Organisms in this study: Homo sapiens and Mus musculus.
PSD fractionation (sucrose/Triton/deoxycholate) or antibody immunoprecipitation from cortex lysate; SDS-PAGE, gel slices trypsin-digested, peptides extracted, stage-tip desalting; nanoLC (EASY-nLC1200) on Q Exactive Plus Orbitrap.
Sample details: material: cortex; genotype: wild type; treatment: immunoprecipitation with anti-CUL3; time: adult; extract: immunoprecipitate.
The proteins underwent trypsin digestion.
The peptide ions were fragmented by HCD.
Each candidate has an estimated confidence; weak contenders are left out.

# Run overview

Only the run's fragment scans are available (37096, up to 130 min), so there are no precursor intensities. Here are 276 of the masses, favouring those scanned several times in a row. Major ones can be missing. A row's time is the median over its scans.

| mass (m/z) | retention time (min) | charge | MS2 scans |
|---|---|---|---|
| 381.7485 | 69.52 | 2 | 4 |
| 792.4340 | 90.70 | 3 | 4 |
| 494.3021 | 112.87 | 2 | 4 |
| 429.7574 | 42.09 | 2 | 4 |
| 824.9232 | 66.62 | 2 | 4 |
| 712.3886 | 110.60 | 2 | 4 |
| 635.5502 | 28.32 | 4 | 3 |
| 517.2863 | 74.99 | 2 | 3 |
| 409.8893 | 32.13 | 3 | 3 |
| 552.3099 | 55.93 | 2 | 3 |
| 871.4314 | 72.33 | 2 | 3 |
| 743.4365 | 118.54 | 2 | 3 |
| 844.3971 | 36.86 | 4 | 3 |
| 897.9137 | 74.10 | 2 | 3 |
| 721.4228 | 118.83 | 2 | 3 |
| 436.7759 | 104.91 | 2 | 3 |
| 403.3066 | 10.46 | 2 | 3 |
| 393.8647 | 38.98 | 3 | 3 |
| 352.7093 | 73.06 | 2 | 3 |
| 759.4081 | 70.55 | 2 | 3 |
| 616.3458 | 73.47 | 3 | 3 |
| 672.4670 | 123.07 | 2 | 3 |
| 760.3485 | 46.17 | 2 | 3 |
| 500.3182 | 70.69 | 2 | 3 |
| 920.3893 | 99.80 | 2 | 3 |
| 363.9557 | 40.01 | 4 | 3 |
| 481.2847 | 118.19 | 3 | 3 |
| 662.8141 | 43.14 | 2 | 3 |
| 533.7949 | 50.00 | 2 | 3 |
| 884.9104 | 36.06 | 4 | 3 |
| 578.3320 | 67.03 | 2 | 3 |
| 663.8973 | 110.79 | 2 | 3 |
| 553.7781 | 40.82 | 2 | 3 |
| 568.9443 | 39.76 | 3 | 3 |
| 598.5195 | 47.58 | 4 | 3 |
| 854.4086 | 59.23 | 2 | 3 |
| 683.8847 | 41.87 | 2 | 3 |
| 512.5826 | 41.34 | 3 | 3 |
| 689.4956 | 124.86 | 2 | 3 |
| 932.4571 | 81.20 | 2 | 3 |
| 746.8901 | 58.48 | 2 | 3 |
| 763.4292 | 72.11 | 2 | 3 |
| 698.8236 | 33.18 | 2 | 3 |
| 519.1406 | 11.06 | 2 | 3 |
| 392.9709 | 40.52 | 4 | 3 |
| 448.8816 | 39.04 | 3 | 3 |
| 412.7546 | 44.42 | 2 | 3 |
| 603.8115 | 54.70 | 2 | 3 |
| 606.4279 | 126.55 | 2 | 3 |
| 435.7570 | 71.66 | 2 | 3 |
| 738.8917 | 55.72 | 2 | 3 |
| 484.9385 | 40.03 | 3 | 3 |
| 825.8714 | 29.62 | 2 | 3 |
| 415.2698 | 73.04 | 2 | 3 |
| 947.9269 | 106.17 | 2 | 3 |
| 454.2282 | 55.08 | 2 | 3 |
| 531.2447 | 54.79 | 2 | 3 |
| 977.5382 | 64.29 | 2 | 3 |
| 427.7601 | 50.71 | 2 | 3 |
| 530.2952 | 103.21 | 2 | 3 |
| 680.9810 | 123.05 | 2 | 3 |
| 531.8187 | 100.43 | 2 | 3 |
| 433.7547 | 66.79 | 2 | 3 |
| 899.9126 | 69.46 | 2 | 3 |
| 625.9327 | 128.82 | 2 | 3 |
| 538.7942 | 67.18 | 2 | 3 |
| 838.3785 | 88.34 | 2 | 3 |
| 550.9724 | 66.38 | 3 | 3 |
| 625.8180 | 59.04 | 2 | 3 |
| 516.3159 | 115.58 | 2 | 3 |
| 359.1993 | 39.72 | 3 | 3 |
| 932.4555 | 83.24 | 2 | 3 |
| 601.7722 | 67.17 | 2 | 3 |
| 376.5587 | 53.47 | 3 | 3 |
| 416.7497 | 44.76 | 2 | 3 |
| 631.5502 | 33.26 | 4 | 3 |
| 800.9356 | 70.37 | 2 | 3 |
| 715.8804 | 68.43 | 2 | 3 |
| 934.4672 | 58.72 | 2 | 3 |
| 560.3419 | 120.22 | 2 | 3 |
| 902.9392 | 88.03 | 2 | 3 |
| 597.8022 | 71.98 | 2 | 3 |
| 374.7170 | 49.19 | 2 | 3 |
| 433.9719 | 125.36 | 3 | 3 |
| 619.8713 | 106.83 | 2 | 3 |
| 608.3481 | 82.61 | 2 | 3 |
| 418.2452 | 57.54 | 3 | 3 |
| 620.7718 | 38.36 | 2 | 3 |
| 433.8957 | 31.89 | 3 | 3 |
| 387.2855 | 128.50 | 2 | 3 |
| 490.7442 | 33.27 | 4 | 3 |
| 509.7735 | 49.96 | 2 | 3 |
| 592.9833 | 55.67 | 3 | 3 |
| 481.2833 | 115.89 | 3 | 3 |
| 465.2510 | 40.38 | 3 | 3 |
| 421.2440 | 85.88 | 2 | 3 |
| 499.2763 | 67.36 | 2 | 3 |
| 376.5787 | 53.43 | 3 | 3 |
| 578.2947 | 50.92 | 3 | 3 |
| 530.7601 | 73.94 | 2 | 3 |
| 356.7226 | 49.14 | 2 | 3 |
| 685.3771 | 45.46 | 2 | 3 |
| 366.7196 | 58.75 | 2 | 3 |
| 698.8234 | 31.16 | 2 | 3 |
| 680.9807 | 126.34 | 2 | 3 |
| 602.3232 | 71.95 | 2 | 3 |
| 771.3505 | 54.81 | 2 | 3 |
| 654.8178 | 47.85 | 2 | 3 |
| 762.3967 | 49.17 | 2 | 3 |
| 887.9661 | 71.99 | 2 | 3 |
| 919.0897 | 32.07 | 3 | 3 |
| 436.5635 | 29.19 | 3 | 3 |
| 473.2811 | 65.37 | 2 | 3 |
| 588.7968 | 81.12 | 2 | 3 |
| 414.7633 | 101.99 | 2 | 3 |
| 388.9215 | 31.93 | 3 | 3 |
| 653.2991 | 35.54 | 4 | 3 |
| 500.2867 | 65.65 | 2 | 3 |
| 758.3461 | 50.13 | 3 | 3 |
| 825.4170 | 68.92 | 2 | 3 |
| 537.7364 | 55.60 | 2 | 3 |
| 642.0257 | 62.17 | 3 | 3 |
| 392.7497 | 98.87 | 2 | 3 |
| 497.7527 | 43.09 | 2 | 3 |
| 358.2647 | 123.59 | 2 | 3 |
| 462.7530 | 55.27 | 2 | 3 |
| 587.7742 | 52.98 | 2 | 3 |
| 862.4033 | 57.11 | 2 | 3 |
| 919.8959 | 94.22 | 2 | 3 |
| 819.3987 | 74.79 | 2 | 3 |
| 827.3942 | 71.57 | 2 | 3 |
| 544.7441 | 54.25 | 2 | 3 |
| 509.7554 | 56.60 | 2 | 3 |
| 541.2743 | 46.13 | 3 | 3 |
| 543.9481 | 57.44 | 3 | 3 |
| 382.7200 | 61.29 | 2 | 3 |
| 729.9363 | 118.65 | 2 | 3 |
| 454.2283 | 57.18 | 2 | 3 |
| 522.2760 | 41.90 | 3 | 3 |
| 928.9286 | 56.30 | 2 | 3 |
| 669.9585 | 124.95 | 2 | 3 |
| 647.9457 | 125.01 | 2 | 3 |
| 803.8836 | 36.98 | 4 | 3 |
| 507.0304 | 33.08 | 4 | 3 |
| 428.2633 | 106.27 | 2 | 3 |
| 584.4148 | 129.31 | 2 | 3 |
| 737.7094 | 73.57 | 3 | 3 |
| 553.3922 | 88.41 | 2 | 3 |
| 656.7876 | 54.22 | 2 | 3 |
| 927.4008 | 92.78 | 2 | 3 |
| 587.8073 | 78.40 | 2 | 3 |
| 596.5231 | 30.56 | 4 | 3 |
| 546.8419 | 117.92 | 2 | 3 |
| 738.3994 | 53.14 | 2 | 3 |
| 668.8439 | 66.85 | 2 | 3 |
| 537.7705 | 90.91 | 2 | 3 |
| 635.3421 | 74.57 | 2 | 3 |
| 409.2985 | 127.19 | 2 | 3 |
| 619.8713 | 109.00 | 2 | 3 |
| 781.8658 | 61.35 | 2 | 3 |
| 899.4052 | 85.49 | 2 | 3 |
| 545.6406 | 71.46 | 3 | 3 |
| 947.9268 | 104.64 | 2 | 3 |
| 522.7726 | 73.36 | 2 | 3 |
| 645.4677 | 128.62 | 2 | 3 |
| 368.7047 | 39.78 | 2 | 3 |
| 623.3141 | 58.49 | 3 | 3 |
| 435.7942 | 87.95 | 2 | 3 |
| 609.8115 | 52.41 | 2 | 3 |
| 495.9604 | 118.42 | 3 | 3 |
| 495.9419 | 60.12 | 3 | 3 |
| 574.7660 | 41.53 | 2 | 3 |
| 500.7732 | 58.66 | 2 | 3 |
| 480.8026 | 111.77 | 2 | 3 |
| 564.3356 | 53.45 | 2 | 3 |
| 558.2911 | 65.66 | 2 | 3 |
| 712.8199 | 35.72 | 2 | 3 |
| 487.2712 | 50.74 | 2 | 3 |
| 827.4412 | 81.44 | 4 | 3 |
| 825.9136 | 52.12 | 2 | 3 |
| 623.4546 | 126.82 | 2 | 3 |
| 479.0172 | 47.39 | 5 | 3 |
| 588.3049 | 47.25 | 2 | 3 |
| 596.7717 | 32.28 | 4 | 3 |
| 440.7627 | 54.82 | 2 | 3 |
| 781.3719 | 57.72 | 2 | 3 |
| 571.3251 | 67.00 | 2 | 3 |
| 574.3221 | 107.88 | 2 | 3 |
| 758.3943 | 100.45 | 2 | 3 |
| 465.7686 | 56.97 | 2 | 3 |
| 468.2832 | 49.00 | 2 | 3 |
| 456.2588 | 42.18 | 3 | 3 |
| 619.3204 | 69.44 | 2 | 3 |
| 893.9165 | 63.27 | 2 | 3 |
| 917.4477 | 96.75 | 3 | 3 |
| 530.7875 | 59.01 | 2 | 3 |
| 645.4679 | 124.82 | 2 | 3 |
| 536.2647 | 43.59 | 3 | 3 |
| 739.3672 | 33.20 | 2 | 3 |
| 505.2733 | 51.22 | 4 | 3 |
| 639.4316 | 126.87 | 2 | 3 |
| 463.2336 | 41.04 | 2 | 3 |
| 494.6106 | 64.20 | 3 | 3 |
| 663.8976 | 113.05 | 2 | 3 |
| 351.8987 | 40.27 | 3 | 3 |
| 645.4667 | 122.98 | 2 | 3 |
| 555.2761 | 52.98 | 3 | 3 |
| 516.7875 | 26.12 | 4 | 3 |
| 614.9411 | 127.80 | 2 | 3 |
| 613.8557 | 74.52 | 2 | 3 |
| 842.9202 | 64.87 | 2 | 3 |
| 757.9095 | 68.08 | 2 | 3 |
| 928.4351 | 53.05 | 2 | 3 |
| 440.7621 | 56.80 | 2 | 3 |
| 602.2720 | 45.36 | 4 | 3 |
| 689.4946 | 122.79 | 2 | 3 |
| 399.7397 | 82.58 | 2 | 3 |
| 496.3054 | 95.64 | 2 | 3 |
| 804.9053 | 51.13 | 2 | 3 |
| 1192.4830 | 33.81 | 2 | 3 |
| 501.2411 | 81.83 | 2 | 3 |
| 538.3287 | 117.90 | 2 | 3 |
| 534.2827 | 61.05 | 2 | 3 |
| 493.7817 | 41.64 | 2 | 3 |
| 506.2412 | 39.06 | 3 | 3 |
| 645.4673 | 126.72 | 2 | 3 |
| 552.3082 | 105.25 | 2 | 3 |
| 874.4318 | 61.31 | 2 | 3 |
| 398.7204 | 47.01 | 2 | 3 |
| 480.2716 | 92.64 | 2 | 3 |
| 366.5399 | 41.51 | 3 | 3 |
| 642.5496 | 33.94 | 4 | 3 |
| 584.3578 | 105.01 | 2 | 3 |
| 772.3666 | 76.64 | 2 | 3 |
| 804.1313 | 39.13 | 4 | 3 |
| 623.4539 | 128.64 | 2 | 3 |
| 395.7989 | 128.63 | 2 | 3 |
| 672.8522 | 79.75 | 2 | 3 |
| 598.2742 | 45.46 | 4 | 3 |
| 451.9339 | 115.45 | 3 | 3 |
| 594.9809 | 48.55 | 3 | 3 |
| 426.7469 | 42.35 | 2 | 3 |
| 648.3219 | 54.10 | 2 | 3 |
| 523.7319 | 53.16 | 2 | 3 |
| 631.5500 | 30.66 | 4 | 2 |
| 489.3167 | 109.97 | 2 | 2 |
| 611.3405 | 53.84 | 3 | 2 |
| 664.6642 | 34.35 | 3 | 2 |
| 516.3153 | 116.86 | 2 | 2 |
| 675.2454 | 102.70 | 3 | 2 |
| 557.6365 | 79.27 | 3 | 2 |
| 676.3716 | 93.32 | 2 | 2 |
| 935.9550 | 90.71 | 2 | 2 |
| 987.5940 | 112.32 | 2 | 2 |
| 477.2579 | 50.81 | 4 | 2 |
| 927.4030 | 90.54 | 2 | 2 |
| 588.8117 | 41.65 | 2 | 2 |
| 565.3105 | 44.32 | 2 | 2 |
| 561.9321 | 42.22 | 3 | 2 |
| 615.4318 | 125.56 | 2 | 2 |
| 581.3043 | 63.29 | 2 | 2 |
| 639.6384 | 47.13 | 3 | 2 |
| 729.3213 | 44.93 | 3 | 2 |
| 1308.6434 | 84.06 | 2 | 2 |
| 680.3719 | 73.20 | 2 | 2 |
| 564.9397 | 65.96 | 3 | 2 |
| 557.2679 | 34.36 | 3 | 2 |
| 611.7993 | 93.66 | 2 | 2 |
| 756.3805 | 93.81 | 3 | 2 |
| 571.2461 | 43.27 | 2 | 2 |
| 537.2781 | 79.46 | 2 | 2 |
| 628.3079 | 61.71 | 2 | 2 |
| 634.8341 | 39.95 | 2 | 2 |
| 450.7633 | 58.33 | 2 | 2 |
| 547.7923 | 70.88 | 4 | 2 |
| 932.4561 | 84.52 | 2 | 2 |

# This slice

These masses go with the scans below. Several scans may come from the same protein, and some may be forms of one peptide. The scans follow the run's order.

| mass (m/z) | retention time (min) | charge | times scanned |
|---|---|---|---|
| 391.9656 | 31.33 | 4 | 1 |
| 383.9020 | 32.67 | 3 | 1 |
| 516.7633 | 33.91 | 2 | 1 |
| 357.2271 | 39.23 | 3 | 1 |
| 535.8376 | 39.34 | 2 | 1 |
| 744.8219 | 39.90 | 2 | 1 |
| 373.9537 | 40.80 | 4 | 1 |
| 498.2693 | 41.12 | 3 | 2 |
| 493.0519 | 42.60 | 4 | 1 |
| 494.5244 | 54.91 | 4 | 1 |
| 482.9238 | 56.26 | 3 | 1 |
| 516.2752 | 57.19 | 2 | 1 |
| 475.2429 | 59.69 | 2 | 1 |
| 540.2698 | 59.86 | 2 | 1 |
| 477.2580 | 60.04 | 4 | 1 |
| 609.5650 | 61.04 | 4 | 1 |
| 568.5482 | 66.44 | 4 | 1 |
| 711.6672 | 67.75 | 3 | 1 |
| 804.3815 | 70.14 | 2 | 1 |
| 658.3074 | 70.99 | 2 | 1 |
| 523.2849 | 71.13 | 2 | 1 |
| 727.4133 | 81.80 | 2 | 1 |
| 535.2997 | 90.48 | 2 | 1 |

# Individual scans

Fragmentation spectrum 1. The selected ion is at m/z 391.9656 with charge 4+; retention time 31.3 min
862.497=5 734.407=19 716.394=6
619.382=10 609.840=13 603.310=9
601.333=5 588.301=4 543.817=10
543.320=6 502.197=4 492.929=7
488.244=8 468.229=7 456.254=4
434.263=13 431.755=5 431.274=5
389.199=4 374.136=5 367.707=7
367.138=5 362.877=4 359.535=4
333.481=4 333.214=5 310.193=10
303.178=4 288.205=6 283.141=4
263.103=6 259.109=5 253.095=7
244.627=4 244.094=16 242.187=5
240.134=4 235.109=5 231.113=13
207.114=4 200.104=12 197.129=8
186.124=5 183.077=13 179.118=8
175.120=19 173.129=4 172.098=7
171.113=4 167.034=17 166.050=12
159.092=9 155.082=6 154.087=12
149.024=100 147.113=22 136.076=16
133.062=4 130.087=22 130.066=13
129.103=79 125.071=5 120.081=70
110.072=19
Putative peptide: AQFDQLKDGKTSVK
Estimated probability: 0.99
Competing matches: -
Source protein: Plectin (Plec, Q9QXS1)
Ion assignments: 120.081 = Imm-F; 129.103 = y1-H2O; 130.087 = y1-NH3; 147.113 = y1; 183.077 = b2-NH3; 200.104 = b2; 310.193 = y6^2; 333.214 = y3; 367.707 = y7^2; 431.755 = y8^2; 434.263 = y4; 543.320 = y10-H2O^2; 543.817 = y10-NH3^2; 601.333 = y11-NH3^2; 609.840 = y11^2; 619.382 = y6; 716.394 = y7-H2O; 734.407 = y7; 862.497 = y8

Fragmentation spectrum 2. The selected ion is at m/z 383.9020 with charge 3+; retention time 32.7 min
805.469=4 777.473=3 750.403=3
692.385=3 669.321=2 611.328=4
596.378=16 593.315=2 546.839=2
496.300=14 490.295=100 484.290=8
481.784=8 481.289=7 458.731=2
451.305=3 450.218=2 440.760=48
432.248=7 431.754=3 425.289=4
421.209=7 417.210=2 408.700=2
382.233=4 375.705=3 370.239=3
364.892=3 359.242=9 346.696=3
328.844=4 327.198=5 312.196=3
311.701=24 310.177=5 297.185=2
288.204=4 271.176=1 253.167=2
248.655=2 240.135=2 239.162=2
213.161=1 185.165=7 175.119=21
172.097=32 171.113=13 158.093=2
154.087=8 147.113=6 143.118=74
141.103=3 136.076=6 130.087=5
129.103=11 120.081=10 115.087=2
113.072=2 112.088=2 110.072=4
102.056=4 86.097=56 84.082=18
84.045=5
Putative peptide: GLVLRDHAIR
Estimated probability: 0.99
Competing matches: -
Source protein: Plectin (Plec, Q9QXS1)
Ion assignments: 86.097 = Imm-L/I; 110.072 = Imm-H; 112.088 = Imm-R-NH3; 143.118 = a2; 158.093 = y1-NH3; 171.113 = b2; 175.119 = y1; 185.165 = internal-LV-CO; 213.161 = internal-LV; 248.655 = y4^2; 271.176 = y2-NH3; 288.204 = y2; 327.198 = y8^3; 359.242 = y3; 364.892 = y9^3; 375.705 = y6-NH3^2; 432.248 = y7-NH3^2; 440.760 = y7^2; 481.289 = y8-H2O^2; 481.784 = y8-NH3^2; 484.290 = internal-VLRD; 490.295 = y8^2; 496.300 = y4; 546.839 = y9^2; 593.315 = y5-H2O; 611.328 = y5; 750.403 = y6-NH3

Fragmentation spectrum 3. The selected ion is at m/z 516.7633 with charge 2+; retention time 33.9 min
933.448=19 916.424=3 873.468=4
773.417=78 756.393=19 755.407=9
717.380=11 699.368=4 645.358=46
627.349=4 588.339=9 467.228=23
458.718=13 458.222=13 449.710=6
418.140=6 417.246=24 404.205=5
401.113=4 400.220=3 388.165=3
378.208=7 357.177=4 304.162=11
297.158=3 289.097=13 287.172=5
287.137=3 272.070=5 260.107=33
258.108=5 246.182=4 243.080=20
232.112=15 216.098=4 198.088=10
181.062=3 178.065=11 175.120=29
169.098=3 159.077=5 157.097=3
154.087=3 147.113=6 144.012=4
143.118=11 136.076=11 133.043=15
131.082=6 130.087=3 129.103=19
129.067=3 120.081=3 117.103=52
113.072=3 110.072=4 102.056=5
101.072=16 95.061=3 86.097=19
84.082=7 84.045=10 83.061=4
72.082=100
Putative peptide: VC[Carbamidomethyl]QEVLER
Estimated probability: 0.99
Competing matches: -
Source protein: Rho-related BTB domain-containing protein 2 (Rhobtb2, Q91V93) (or a close relative)
Ion assignments: 72.082 = Imm-V; 84.045 = Imm-E-H2O; 86.097 = Imm-L/I; 101.072 = Imm-Q; 102.056 = Imm-E; 133.043 = Imm-C(cam); 175.120 = y1; 232.112 = a2; 258.108 = internal-QE; 260.107 = b2; 287.137 = y2-NH3; 289.097 = internal-C[Carbamidomethyl]Q; 304.162 = y2; 357.177 = internal-QEV; 378.208 = y6-H2O^2; 388.165 = b3; 400.220 = y3-NH3; 417.246 = y3; 418.140 = internal-C[Carbamidomethyl]QE; 458.222 = y7-H2O^2; 458.718 = y7-NH3^2; 467.228 = y7^2; 627.349 = y5-H2O; 645.358 = y5; 755.407 = y6-H2O; 756.393 = y6-NH3; 773.417 = y6; 916.424 = y7-NH3; 933.448 = y7

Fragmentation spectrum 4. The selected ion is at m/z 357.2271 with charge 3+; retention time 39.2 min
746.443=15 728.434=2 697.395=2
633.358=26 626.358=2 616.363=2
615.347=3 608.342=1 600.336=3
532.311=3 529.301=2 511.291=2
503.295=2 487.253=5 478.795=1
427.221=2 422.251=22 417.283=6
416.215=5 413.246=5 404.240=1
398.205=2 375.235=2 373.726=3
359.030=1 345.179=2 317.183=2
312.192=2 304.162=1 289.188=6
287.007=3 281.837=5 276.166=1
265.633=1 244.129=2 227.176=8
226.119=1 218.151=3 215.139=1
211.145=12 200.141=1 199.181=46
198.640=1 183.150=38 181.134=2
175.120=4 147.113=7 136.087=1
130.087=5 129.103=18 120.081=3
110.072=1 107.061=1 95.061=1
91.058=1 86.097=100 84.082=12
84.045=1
Putative peptide: LLPLTDKAAK
Estimated probability: 0.99
Competing matches: -
Source protein: Plectin (Plec, Q9QXS1)
Ion assignments: 84.082 = Imm-K-NH3; 86.097 = Imm-L/I; 129.103 = y1-H2O; 130.087 = y1-NH3; 147.113 = y1; 183.150 = internal-LP-CO; 199.181 = a2; 200.141 = y2-H2O; 211.145 = internal-LP; 215.139 = internal-LT; 218.151 = y2; 227.176 = b2; 244.129 = internal-DK; 281.837 = y8^3; 289.188 = y3; 312.192 = internal-PLT; 317.183 = y6^2; 345.179 = internal-TDK; 373.726 = y7^2; 413.246 = y8-H2O^2; 416.215 = internal-TDKA; 417.283 = y4; 422.251 = y8^2; 427.221 = internal-PLTD; 478.795 = y9^2; 532.311 = y5; 615.347 = y6-H2O; 633.358 = y6; 728.434 = y7-H2O; 746.443 = y7

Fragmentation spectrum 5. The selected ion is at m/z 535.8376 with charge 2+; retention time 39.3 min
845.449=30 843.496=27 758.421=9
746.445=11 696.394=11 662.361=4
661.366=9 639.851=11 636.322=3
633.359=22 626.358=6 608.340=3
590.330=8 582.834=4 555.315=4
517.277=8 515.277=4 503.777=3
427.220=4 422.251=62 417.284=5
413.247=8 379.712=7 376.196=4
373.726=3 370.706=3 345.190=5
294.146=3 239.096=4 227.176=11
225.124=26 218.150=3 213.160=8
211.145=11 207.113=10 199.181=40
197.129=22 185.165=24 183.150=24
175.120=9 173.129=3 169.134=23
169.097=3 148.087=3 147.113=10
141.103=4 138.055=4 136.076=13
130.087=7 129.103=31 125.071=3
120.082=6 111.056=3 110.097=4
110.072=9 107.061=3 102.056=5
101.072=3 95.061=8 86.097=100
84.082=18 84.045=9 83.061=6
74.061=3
Putative peptide: LLPLTDKAAK as its M+1 isotope
Estimated probability: 0.99
Competing matches: -
Source protein: Plectin (Plec, Q9QXS1)
Ion assignments: 74.061 = Imm-T; 84.082 = Imm-K-NH3; 86.097 = Imm-L/I; 129.103 = y1-H2O; 130.087 = y1-NH3; 147.113 = y1; 183.150 = internal-LP-CO; 199.181 = a2; 211.145 = internal-LP; 218.150 = y2; 227.176 = b2; 373.726 = y7^2; 413.247 = y8-H2O^2; 417.284 = y4; 422.251 = y8^2; 427.220 = internal-PLTD; 555.315 = internal-PLTDK; 633.359 = y6; 746.445 = y7; 843.496 = y8

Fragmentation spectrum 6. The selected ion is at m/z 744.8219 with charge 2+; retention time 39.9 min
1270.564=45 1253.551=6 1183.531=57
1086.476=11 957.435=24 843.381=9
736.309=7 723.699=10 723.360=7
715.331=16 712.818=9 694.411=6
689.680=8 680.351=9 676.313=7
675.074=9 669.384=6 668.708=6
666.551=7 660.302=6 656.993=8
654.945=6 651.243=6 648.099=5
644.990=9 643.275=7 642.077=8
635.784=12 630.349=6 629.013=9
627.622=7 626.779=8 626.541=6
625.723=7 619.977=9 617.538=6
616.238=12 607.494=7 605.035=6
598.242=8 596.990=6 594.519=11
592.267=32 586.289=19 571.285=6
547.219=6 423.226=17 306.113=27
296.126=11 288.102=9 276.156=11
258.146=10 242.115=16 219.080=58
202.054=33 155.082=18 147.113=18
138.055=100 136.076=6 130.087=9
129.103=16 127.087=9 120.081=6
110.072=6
Putative peptide: AM[Oxidation]SPENQEYFEK
Estimated probability: 0.99
Competing matches: -
Source protein: Rho-related BTB domain-containing protein 2 (Rhobtb2, Q91V93)
Ion assignments: 120.081 = Imm-F; 129.103 = y1-H2O; 130.087 = y1-NH3; 136.076 = Imm-Y; 147.113 = y1; 155.082 = b2-CH4SO; 219.080 = b2; 242.115 = b3-CH4SO; 258.146 = y2-H2O; 276.156 = y2; 288.102 = b3-H2O; 306.113 = b3; 423.226 = y3; 586.289 = y4; 592.267 = y9^2; 626.779 = y10-H2O^2; 635.784 = y10^2; 712.818 = parent-CH4SO^2; 715.331 = y5; 736.309 = parent-NH3^2; 957.435 = y7; 1086.476 = y8; 1183.531 = y9; 1270.564 = y10

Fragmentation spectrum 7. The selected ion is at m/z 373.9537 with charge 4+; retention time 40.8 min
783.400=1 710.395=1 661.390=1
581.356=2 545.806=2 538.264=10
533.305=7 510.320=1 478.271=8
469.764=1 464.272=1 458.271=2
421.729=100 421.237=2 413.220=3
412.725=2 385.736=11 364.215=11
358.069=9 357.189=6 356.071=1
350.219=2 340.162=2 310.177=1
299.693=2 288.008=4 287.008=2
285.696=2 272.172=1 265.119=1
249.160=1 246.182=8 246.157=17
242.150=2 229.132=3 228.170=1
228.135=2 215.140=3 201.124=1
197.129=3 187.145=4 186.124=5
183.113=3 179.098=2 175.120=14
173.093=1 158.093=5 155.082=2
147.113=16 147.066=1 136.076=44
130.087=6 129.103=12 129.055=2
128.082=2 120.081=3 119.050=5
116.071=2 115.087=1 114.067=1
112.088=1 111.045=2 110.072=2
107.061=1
Putative peptide: RRLTAEDLYEAR
Estimated probability: 0.99
Competing matches: -
Source protein: Plectin (Plec, Q9QXS1)
Ion assignments: 112.088 = Imm-R-NH3; 136.076 = Imm-Y; 155.082 = internal-TA-H2O; 158.093 = y1-NH3; 173.093 = internal-TA; 175.120 = y1; 179.098 = y3-H2O^2; 187.145 = internal-LT-CO; 197.129 = internal-LT-H2O; 215.140 = internal-LT; 229.132 = y2-NH3; 246.157 = y2; 299.693 = b5^2; 357.189 = y3-H2O; 364.215 = b6^2; 412.725 = b7-H2O^2; 413.220 = b7-NH3^2; 421.729 = b7^2; 478.271 = b8^2; 510.320 = b4-NH3; 538.264 = y4; 581.356 = b5-NH3; 710.395 = b6-NH3

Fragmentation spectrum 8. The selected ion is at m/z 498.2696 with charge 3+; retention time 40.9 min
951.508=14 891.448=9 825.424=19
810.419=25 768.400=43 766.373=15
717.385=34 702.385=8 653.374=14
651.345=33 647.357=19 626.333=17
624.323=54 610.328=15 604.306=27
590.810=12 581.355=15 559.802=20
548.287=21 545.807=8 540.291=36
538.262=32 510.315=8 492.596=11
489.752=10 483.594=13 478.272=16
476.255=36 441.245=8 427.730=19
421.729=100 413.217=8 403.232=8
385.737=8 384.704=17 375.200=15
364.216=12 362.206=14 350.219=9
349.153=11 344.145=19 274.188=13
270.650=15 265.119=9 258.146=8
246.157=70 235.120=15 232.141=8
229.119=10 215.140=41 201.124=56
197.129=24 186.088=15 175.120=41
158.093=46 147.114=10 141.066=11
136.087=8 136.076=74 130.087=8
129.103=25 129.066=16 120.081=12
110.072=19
The same neutral mass as scan 7, in a different charge state and at about the same time. The peaks in common include that scan's b6^2, b7^2, b8^2, y1, y2 and y4.
Putative peptide: RRLTAEDLYEAR
Estimated probability: 0.99
Competing matches: -
Source protein: Plectin (Plec, Q9QXS1)
Ion assignments: 136.076 = Imm-Y; 158.093 = y1-NH3; 175.120 = y1; 197.129 = internal-LT-H2O; 201.124 = internal-DL-CO; 215.140 = internal-LT; 229.119 = internal-DL; 246.157 = y2; 364.216 = b6^2; 375.200 = y3; 413.217 = b7-NH3^2; 421.729 = b7^2; 478.272 = b8^2; 492.596 = parent-NH3^3; 510.315 = b4-NH3; 538.262 = y4; 559.802 = b9^2; 581.355 = b5-NH3; 624.323 = b10^2; 651.345 = y5; 766.373 = y6; 825.424 = b7-NH3
Probable co-eluting peptide: NAYVWSQK [z=2] - 147.114 = y1; 186.088 = b2; 349.153 = b3; 362.206 = y3; 548.287 = y4; 647.357 = y5; 810.419 = y6

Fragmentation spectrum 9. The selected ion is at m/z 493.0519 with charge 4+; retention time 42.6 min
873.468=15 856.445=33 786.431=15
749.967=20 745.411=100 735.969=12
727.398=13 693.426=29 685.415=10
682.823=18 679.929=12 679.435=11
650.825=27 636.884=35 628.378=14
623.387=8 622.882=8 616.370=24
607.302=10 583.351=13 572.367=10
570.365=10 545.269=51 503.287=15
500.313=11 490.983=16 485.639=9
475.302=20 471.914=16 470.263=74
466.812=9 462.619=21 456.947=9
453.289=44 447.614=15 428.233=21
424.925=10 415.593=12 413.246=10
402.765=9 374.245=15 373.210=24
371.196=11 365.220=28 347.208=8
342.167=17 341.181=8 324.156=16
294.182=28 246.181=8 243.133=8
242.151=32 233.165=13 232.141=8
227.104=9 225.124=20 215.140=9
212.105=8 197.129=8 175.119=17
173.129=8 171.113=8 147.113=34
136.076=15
Putative peptide: RPLARPIKPNEILPPEK as its M+1 isotope
Estimated probability: 0.99
Competing matches: -
Source protein: Rho-related BTB domain-containing protein 2 (Rhobtb2, Q91V93)
Ion assignments: 147.113 = y1; 175.119 = b3-H2O^2; 324.156 = internal-PPE; 373.210 = y3; 402.765 = b7^2; 424.925 = b11^3; 462.619 = b12^3; 466.812 = b8^2; 470.263 = y4; 500.313 = b13^3; 572.367 = b10^2; 583.351 = y5; 636.884 = b11^2; 693.426 = b12^2; 749.967 = b13^2

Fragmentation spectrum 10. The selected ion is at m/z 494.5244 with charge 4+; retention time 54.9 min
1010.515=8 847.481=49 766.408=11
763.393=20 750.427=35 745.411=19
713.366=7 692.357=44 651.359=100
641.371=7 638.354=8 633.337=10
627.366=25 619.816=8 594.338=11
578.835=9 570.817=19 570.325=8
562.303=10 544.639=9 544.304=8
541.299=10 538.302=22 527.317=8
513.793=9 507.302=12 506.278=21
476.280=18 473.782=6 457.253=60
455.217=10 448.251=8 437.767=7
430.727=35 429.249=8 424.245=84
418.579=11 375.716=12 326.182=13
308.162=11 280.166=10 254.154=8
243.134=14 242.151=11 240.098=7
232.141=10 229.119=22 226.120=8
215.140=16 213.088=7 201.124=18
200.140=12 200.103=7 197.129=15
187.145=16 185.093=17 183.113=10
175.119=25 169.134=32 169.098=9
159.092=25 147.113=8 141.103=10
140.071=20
Putative peptide: ETLEQAKVEVPVGSFKGR as its M+1 isotope
Estimated probability: 0.99
Competing matches: -
Source protein: Plectin (Plec, Q9QXS1)
Ion assignments: 175.119 = y1; 213.088 = b2-H2O; 232.141 = y2; 254.154 = y4^2; 326.182 = y6^2; 375.716 = y7^2; 424.245 = y8^2; 455.217 = b4-H2O; 473.782 = y9^2; 507.302 = y4; 538.302 = y10^2; 544.304 = y15^3; 544.639 = y15^3 isotope; 578.835 = y11-H2O^2; 594.338 = y5; 651.359 = y6; 750.427 = y7; 847.481 = y8; 1010.515 = b9-H2O

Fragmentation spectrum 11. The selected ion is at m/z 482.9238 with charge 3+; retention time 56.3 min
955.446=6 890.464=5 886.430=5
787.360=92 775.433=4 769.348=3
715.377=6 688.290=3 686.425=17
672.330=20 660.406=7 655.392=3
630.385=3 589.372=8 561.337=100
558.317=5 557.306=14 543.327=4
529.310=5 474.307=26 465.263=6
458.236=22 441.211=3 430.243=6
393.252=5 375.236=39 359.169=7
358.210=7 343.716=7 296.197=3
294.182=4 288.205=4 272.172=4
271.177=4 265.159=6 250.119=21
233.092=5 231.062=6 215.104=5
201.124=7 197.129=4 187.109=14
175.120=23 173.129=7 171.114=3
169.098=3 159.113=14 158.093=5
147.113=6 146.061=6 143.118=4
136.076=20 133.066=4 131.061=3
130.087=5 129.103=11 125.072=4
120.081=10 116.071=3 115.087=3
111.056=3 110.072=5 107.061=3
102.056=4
Putative peptide: SRDVVDDVSVSLR
Estimated probability: 0.99
Competing matches: -
Source protein: Rho-related BTB domain-containing protein 2 (Rhobtb2, Q91V93)
Ion assignments: 158.093 = y1-NH3; 159.113 = internal-VS-CO; 169.098 = internal-VS-H2O; 173.129 = internal-SL-CO; 175.120 = y1; 187.109 = internal-VS; 201.124 = internal-SL; 215.104 = internal-DV; 231.062 = internal-DD; 271.177 = y2-NH3; 288.205 = y2; 358.210 = y3-NH3; 359.169 = b3; 375.236 = y3; 430.243 = a4; 441.211 = b4-NH3; 458.236 = b4; 474.307 = y4; 529.310 = a5; 543.327 = y5-H2O; 557.306 = b5; 561.337 = y5; 660.406 = y6; 672.330 = b6; 769.348 = b7-H2O; 775.433 = y7; 787.360 = b7; 886.430 = b8; 890.464 = y8; 955.446 = b9-H2O

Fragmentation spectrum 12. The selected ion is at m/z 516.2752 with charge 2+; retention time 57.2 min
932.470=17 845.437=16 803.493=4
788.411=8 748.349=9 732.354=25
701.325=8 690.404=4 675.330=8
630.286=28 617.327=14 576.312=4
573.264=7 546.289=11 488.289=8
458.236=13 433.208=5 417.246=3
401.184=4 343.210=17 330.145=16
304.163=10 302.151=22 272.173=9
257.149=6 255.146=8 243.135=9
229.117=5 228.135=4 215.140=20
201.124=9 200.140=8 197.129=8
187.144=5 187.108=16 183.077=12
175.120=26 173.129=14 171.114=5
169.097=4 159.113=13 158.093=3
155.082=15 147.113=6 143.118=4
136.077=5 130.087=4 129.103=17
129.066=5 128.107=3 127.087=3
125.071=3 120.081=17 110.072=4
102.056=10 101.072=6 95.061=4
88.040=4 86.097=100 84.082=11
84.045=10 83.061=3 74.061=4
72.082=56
Putative peptide: VSLDEALQ[Deamidated]R
Estimated probability: 0.99
Competing matches: -
Source protein: Plectin (Plec, Q9QXS1)
Ion assignments: 72.082 = Imm-V; 84.045 = Imm-E-H2O; 86.097 = Imm-L/I; 88.040 = Imm-D; 102.056 = Imm-E; 158.093 = y1-NH3; 159.113 = a2; 169.097 = b2-H2O; 173.129 = internal-SL-CO; 175.120 = y1; 187.108 = b2; 201.124 = internal-SL; 215.140 = internal-LQ[Deamidated]-CO; 229.117 = internal-LD; 243.135 = internal-LQ[Deamidated]; 304.163 = y2; 417.246 = y3; 488.289 = y4; 617.327 = y5; 732.354 = y6; 845.437 = y7; 932.470 = y8

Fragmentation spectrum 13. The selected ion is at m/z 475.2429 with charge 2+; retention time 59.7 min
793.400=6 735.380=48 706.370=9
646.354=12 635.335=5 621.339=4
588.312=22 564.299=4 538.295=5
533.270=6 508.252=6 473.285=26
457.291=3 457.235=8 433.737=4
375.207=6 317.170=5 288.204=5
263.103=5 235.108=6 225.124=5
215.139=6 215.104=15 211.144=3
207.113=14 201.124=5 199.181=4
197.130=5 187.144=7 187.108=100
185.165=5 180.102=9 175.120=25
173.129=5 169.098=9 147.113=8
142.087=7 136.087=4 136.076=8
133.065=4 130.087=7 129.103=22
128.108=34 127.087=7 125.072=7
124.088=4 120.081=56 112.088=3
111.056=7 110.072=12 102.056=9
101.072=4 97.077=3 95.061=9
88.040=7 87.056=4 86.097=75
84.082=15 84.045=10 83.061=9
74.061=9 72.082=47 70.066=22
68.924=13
Putative peptide: DVFDNAIR
Estimated probability: 0.95
Competing matches: -
Source protein: Rho-related BTB domain-containing protein 2 (Rhobtb2, Q91V93) (or a close relative)
Ion assignments: 72.082 = Imm-V; 86.097 = Imm-L/I; 87.056 = Imm-N; 88.040 = a1; 112.088 = Imm-R-NH3; 120.081 = Imm-F; 175.120 = y1; 187.108 = a2; 215.104 = b2; 235.108 = internal-FD-CO; 263.103 = internal-FD; 288.204 = y2; 473.285 = y4; 588.312 = y5; 735.380 = y6

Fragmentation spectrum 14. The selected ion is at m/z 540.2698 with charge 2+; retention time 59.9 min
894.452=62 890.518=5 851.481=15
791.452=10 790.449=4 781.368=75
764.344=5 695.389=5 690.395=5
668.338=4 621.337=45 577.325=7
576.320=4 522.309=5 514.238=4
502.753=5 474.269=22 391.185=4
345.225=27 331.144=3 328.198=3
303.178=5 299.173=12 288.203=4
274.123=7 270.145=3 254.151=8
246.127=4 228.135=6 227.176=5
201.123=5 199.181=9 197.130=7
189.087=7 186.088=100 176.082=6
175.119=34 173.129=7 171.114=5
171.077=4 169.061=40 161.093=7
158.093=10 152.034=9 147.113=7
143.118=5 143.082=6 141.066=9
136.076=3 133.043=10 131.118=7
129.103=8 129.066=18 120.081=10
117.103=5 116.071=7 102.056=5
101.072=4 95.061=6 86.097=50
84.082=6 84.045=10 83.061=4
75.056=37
Putative peptide: GQLC[Carbamidomethyl]FEGLR
Estimated probability: 0.99
Competing matches: -
Source protein: Plectin (Plec, Q9QXS1)
Ion assignments: 84.045 = Imm-E-H2O; 86.097 = Imm-L/I; 101.072 = Imm-Q; 102.056 = Imm-E; 120.081 = Imm-F; 133.043 = Imm-C(cam); 143.118 = internal-GL-CO; 158.093 = a2; 169.061 = b2-NH3; 171.114 = internal-GL; 175.119 = y1; 186.088 = b2; 246.127 = internal-LC[Carbamidomethyl]-CO; 274.123 = internal-LC[Carbamidomethyl]; 288.203 = y2; 299.173 = b3; 328.198 = y3-NH3; 345.225 = y3; 391.185 = y6^2; 474.269 = y4; 502.753 = y8-H2O^2; 621.337 = y5; 764.344 = y6-NH3; 781.368 = y6; 894.452 = y7

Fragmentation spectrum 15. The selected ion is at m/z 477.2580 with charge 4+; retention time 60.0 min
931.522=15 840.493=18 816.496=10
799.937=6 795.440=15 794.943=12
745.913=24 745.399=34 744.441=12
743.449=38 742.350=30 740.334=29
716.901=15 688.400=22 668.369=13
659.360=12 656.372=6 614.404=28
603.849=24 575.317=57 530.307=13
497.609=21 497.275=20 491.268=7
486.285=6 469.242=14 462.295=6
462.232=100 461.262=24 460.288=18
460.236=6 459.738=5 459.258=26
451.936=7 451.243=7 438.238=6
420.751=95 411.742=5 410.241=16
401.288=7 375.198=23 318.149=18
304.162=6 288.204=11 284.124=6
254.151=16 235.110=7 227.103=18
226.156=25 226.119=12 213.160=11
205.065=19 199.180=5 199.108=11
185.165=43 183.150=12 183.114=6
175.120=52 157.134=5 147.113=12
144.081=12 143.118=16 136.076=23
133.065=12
Putative peptide: M[Oxidation]GIVGPEFKDKLLSAER
Estimated probability: 0.99
Competing matches: -
Source protein: Plectin (Plec, Q9QXS1)
Ion assignments: 175.120 = y1; 205.065 = b2; 254.151 = b3-CH4SO; 284.124 = internal-GPE; 304.162 = y2; 318.149 = b3; 375.198 = y3; 410.241 = b5-CH4SO; 461.262 = parent-CH4SO^4; 462.232 = y4; 497.275 = y13^3; 497.609 = y13^3 isotope; 575.317 = y5; 603.849 = y10^2; 659.360 = y11-H2O^2; 668.369 = y11^2; 688.400 = y6; 716.901 = y12^2; 745.399 = y13^2; 794.943 = y14^2; 795.440 = y14^2 isotope; 816.496 = y7; 931.522 = y8

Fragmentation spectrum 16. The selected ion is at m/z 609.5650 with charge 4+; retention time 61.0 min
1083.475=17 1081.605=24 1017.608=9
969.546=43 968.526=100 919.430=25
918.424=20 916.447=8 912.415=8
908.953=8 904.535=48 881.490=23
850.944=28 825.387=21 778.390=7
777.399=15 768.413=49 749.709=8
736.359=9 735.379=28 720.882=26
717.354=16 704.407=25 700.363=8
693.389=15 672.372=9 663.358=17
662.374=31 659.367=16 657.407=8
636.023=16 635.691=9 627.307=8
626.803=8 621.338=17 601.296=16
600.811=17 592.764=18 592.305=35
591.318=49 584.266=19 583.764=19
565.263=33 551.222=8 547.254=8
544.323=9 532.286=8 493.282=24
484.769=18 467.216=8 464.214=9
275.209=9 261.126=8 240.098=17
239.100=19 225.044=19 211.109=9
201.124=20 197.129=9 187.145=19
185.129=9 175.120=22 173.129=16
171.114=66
Putative peptide: AVTGYKDPYSGNTISLFQAM[Oxidation]KK
Estimated probability: 0.90
Competing matches: -
Source protein: Plectin (Plec, Q9QXS1)
Ion assignments: 171.114 = b2; 275.209 = y2; 464.214 = internal-GYKD; 484.769 = y8^2; 493.282 = y4; 621.338 = y5; 704.407 = y6-CH4SO; 717.354 = b7-H2O; 720.882 = y13^2; 735.379 = b7; 768.413 = y6; 850.944 = y15^2; 881.490 = y7; 904.535 = y8-CH4SO; 968.526 = y8; 1017.608 = y9-CH4SO; 1081.605 = y9

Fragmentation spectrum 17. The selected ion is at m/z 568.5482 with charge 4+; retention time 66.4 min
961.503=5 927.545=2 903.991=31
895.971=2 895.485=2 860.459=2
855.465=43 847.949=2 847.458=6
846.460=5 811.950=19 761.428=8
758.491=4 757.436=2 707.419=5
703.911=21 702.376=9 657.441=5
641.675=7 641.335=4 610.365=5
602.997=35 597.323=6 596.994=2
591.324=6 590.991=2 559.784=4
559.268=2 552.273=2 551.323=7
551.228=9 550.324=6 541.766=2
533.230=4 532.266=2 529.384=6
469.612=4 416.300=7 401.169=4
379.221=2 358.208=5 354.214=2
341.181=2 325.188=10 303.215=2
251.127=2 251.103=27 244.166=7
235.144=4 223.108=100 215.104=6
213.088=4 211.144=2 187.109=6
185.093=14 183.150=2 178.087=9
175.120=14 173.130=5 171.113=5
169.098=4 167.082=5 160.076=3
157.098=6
Putative peptide: SYVDPSTDERLSYTQLLKR
Estimated probability: 0.99
Competing matches: -
Source protein: Plectin (Plec, Q9QXS1)
Ion assignments: 157.098 = internal-PS-CO; 167.082 = internal-PS-H2O; 175.120 = y1; 185.093 = internal-PS; 187.109 = internal-VD-CO; 213.088 = internal-DP; 215.104 = internal-VD; 223.108 = a2; 251.103 = b2; 303.215 = y2; 401.169 = internal-DPST; 416.300 = y3; 469.612 = y11^3; 529.384 = y4; 602.997 = y15^3; 641.335 = y16^3; 641.675 = y16^3 isotope; 657.441 = y5; 703.911 = y11^2; 758.491 = y6; 761.428 = y12^2; 811.950 = y13^2; 846.460 = y14-H2O^2; 855.465 = y14^2; 895.485 = y15-NH3^2; 903.991 = y15^2; 961.503 = y16^2

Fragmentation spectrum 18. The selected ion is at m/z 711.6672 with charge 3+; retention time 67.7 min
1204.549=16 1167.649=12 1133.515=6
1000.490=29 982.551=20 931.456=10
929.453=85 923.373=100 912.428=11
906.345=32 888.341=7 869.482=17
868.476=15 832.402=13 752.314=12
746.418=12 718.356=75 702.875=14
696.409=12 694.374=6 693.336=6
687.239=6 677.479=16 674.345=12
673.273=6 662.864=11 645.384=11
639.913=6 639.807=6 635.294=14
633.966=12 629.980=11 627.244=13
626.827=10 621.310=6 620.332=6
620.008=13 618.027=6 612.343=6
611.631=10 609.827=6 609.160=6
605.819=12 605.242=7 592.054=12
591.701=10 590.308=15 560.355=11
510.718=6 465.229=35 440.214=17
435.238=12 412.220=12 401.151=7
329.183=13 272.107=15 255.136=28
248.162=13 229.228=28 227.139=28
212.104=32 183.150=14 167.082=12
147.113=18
Putative peptide: C[Pyro-carbamidomethyl]KEGFFGNPLAPNPADKC[Carbamidomethyl]K
Estimated probability: 0.75
Competing matches: something else, probability 0.25
Source protein: Laminin subunit gamma-1 (Lamc1, P02468), if the peptide is right
Ion assignments: 147.113 = y1; 212.104 = internal-NP; 272.107 = b2; 401.151 = b3; 412.220 = internal-PADK; 435.238 = y3; 465.229 = y8^2; 510.718 = b9^2; 605.242 = b5; 605.819 = y11^2; 621.310 = y5; 718.356 = y6; 752.314 = b6; 832.402 = y7; 906.345 = b8-NH3; 912.428 = y8-NH3; 923.373 = b8; 929.453 = y8; 931.456 = y17^2; 1000.490 = y9; 1133.515 = b10; 1204.549 = b11

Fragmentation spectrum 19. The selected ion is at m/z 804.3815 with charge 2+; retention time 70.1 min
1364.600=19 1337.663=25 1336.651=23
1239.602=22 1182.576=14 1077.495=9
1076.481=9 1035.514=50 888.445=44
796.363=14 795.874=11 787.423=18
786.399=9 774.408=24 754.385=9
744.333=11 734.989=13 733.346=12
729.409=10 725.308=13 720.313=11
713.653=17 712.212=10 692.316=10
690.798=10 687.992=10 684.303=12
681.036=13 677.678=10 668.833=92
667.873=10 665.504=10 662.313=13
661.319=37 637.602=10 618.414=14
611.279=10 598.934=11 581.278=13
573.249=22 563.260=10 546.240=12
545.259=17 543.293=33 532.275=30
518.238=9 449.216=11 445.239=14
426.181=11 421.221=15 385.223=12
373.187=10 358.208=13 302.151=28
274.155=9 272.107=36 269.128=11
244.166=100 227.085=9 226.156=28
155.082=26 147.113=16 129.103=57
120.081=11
Putative peptide: C[Pyro-carbamidomethyl]KPGFFNLESSNPK
Estimated probability: 0.75
Competing matches: something else, probability 0.25
Source protein: Laminin subunit gamma-1 (Lamc1, P02468), if the peptide is right
Ion assignments: 120.081 = Imm-F; 129.103 = y1-H2O; 147.113 = y1; 155.082 = internal-PG; 226.156 = y2-H2O; 244.166 = y2; 272.107 = b2; 302.151 = internal-PGF; 358.208 = y3; 426.181 = b4; 445.239 = y4; 449.216 = internal-PGFF; 532.275 = y5; 545.259 = a5; 563.260 = internal-PGFFN; 573.249 = b5; 661.319 = y6; 668.833 = y12^2; 720.313 = b6; 774.408 = y7; 795.874 = parent-NH3^2; 888.445 = y8; 1035.514 = y9; 1076.481 = b9; 1182.576 = y10; 1239.602 = y11; 1336.651 = y12; 1337.663 = y12 isotope; 1364.600 = b12

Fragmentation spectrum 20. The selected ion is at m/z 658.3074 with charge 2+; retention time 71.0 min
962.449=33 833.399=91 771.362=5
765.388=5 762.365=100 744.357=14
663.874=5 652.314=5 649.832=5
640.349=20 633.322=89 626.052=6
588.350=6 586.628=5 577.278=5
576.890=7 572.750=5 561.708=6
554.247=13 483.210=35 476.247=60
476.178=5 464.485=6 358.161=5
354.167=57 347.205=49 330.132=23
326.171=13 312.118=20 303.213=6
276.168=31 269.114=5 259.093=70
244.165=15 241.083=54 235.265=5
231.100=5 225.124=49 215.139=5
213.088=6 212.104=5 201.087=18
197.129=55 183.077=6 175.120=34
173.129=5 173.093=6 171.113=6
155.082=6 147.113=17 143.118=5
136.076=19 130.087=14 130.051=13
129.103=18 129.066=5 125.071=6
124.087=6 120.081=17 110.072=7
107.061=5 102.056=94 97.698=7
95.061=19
Putative peptide: [Gln->pyro-Glu]-QELAEEDELTR
Estimated probability: 0.55
Competing matches: [Gln->pyro-Glu]-QELEAEDELTR, probability 0.45
The order of two neighbouring residues is in doubt.
Source protein: Trichohyalin (Tchh, A0A0B4J1F9), if the peptide is right
Ion assignments for the leading candidate: 102.056 = Imm-E; 175.120 = y1; 213.088 = a2; 241.083 = b2; 276.168 = y2; 312.118 = internal-AEE-H2O; 326.171 = a3; 330.132 = internal-AEE; 354.167 = b3; 358.161 = internal-DEL; 554.247 = b5; 633.322 = y5; 744.357 = y6-H2O; 762.365 = y6; 962.449 = y8

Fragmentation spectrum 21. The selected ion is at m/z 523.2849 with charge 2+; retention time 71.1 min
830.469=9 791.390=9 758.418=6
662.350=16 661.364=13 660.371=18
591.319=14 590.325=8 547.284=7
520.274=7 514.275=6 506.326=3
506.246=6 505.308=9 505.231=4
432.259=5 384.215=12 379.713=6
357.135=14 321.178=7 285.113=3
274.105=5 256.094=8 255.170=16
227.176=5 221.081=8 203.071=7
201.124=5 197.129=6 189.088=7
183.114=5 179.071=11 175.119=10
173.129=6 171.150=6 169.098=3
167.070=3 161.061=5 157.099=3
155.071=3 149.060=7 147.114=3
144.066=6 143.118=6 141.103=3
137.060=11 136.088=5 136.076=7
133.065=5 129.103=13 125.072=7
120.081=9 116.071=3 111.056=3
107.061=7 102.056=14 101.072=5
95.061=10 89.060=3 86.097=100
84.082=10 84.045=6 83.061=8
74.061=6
Putative peptide: [Formyl]-LLEAAAQSSK
Estimated probability: 0.85
Competing matches: something else, probability 0.15
Source protein: Plectin (Plec, Q9QXS1)
Ion assignments: 84.045 = Imm-E-H2O; 84.082 = Imm-K-NH3; 86.097 = Imm-L/I; 101.072 = Imm-Q; 102.056 = Imm-E; 129.103 = y1-H2O; 147.114 = y1; 227.176 = a2; 255.170 = b2; 321.178 = y3; 384.215 = b3; 514.275 = parent-H2O^2; 520.274 = y5; 591.319 = y6; 662.350 = y7; 791.390 = y8

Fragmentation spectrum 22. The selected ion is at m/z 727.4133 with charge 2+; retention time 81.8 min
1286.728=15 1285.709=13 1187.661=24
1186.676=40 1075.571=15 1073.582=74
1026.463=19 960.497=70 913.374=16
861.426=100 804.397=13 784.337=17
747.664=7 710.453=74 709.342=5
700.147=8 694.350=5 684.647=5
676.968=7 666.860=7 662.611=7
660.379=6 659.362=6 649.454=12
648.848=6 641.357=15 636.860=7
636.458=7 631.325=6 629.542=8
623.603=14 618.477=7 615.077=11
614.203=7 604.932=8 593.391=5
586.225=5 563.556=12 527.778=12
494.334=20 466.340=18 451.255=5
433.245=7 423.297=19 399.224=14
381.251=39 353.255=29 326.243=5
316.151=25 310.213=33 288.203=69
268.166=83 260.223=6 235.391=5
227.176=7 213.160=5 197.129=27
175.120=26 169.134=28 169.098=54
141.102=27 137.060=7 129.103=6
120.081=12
Putative peptide: APVILVGC[Carbamidomethyl]QLDLR
Estimated probability: 0.99
Competing matches: -
Source protein: Rho-related BTB domain-containing protein 2 (Rhobtb2, Q91V93)
Ion assignments: 141.102 = a2; 169.098 = b2; 169.134 = internal-PV-CO; 175.120 = y1; 197.129 = internal-PV; 213.160 = internal-VI; 227.176 = internal-IL; 268.166 = b3; 288.203 = y2; 310.213 = internal-PVI; 326.243 = internal-VIL; 353.255 = a4; 381.251 = b4; 423.297 = internal-PVIL; 466.340 = a5; 494.334 = b5; 804.397 = y6; 861.426 = y7; 960.497 = y8; 1073.582 = y9; 1186.676 = y10

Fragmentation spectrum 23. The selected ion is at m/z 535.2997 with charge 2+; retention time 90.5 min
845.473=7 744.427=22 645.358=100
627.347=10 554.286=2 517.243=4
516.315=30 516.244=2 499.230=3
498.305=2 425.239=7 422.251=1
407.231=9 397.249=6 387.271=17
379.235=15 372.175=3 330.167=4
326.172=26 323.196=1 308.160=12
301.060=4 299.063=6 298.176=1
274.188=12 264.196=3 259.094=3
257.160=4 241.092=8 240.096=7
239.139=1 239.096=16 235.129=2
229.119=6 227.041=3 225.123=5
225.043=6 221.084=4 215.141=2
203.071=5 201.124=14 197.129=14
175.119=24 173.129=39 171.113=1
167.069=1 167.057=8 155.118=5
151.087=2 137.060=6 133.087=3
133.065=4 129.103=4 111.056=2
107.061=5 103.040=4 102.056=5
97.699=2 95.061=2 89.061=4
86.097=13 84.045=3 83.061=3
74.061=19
Putative peptide: [Gln->pyro-Glu]-QITVEELVR
Estimated probability: 0.99
Competing matches: -
Source protein: Plectin (Plec, Q9QXS1)
Ion assignments: 74.061 = Imm-T; 84.045 = a1; 86.097 = Imm-L/I; 102.056 = Imm-E; 173.129 = internal-TV-CO; 175.119 = y1; 197.129 = a2; 201.124 = internal-TV; 215.141 = internal-IT; 225.123 = b2; 229.119 = internal-VE; 257.160 = y2-NH3; 259.094 = internal-EE; 274.188 = y2; 298.176 = a3; 308.160 = b3-H2O; 326.172 = b3; 330.167 = internal-TVE; 372.175 = internal-EEL; 387.271 = y3; 407.231 = b4-H2O; 425.239 = b4; 498.305 = y4-H2O; 516.315 = y4; 554.286 = b5; 627.347 = y5-H2O; 645.358 = y5; 744.427 = y6; 845.473 = y7

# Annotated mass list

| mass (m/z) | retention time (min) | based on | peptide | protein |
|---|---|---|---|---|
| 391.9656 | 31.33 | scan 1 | AQFDQLKDGKTSVK | Plec |
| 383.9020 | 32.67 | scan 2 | GLVLRDHAIR | Plec |
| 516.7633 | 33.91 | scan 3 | VC[Carbamidomethyl]QEVLER | Rhobtb2 (or a close relative) |
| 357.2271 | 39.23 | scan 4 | LLPLTDKAAK | Plec |
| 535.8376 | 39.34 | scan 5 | LLPLTDKAAK as its M+1 isotope | Plec |
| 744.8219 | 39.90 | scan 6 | AM[Oxidation]SPENQEYFEK | Rhobtb2 |
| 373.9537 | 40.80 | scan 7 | RRLTAEDLYEAR | Plec |
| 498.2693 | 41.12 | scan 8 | RRLTAEDLYEAR | Plec |
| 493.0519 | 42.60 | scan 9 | RPLARPIKPNEILPPEK as its M+1 isotope | Rhobtb2 |
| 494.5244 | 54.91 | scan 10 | ETLEQAKVEVPVGSFKGR as its M+1 isotope | Plec |
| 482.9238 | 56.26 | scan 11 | SRDVVDDVSVSLR | Rhobtb2 |
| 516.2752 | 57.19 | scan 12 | VSLDEALQ[Deamidated]R | Plec |
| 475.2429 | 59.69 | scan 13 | DVFDNAIR | Rhobtb2 (or a close relative) |
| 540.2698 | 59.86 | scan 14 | GQLC[Carbamidomethyl]FEGLR | Plec |
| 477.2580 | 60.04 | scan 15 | M[Oxidation]GIVGPEFKDKLLSAER | Plec |
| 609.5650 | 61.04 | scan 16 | AVTGYKDPYSGNTISLFQAM[Oxidation]KK | Plec |
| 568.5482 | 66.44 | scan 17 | SYVDPSTDERLSYTQLLKR | Plec |
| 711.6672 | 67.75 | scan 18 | C[Pyro-carbamidomethyl]KEGFFGNPLAPNPADKC[Carbamidomethyl]K (uncertain) | Lamc1, if the peptide is right |
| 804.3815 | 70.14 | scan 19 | C[Pyro-carbamidomethyl]KPGFFNLESSNPK (uncertain) | Lamc1, if the peptide is right |
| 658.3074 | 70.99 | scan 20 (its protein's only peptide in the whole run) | [Gln->pyro-Glu]-QELAEEDELTR (uncertain) | Tchh, if the peptide is right (rests on one peptide) |
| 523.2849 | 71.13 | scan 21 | [Formyl]-LLEAAAQSSK | Plec |
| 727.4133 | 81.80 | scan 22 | APVILVGC[Carbamidomethyl]QLDLR | Rhobtb2 |
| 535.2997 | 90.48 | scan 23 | [Gln->pyro-Glu]-QITVEELVR | Plec |

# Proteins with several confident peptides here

- Scans 1, 2, 4, 5, 7, 8, 10, 12, 14, 15, 16, 17, 21 and 23: 12 peptides of Plectin (Plec, Q9QXS1). These scans cover residues 3025-3034, 3114-3122, 3376-3393, 3470-3483, 3576-3607, 3789-3800, 3989-4007, 4035-4043, 4137-4153, 4550-4558 and 4607-4616 of its 4691 residues.
- Scans 3, 6, 9, 11, 13 and 22: 6 peptides of Rho-related BTB domain-containing protein 2 (Rhobtb2, Q91V93). These scans cover residues 61-81, 133-145, 157-173, 198-205 and 652-663 of its 728 residues. 2 of the peptides could also come from a close relative.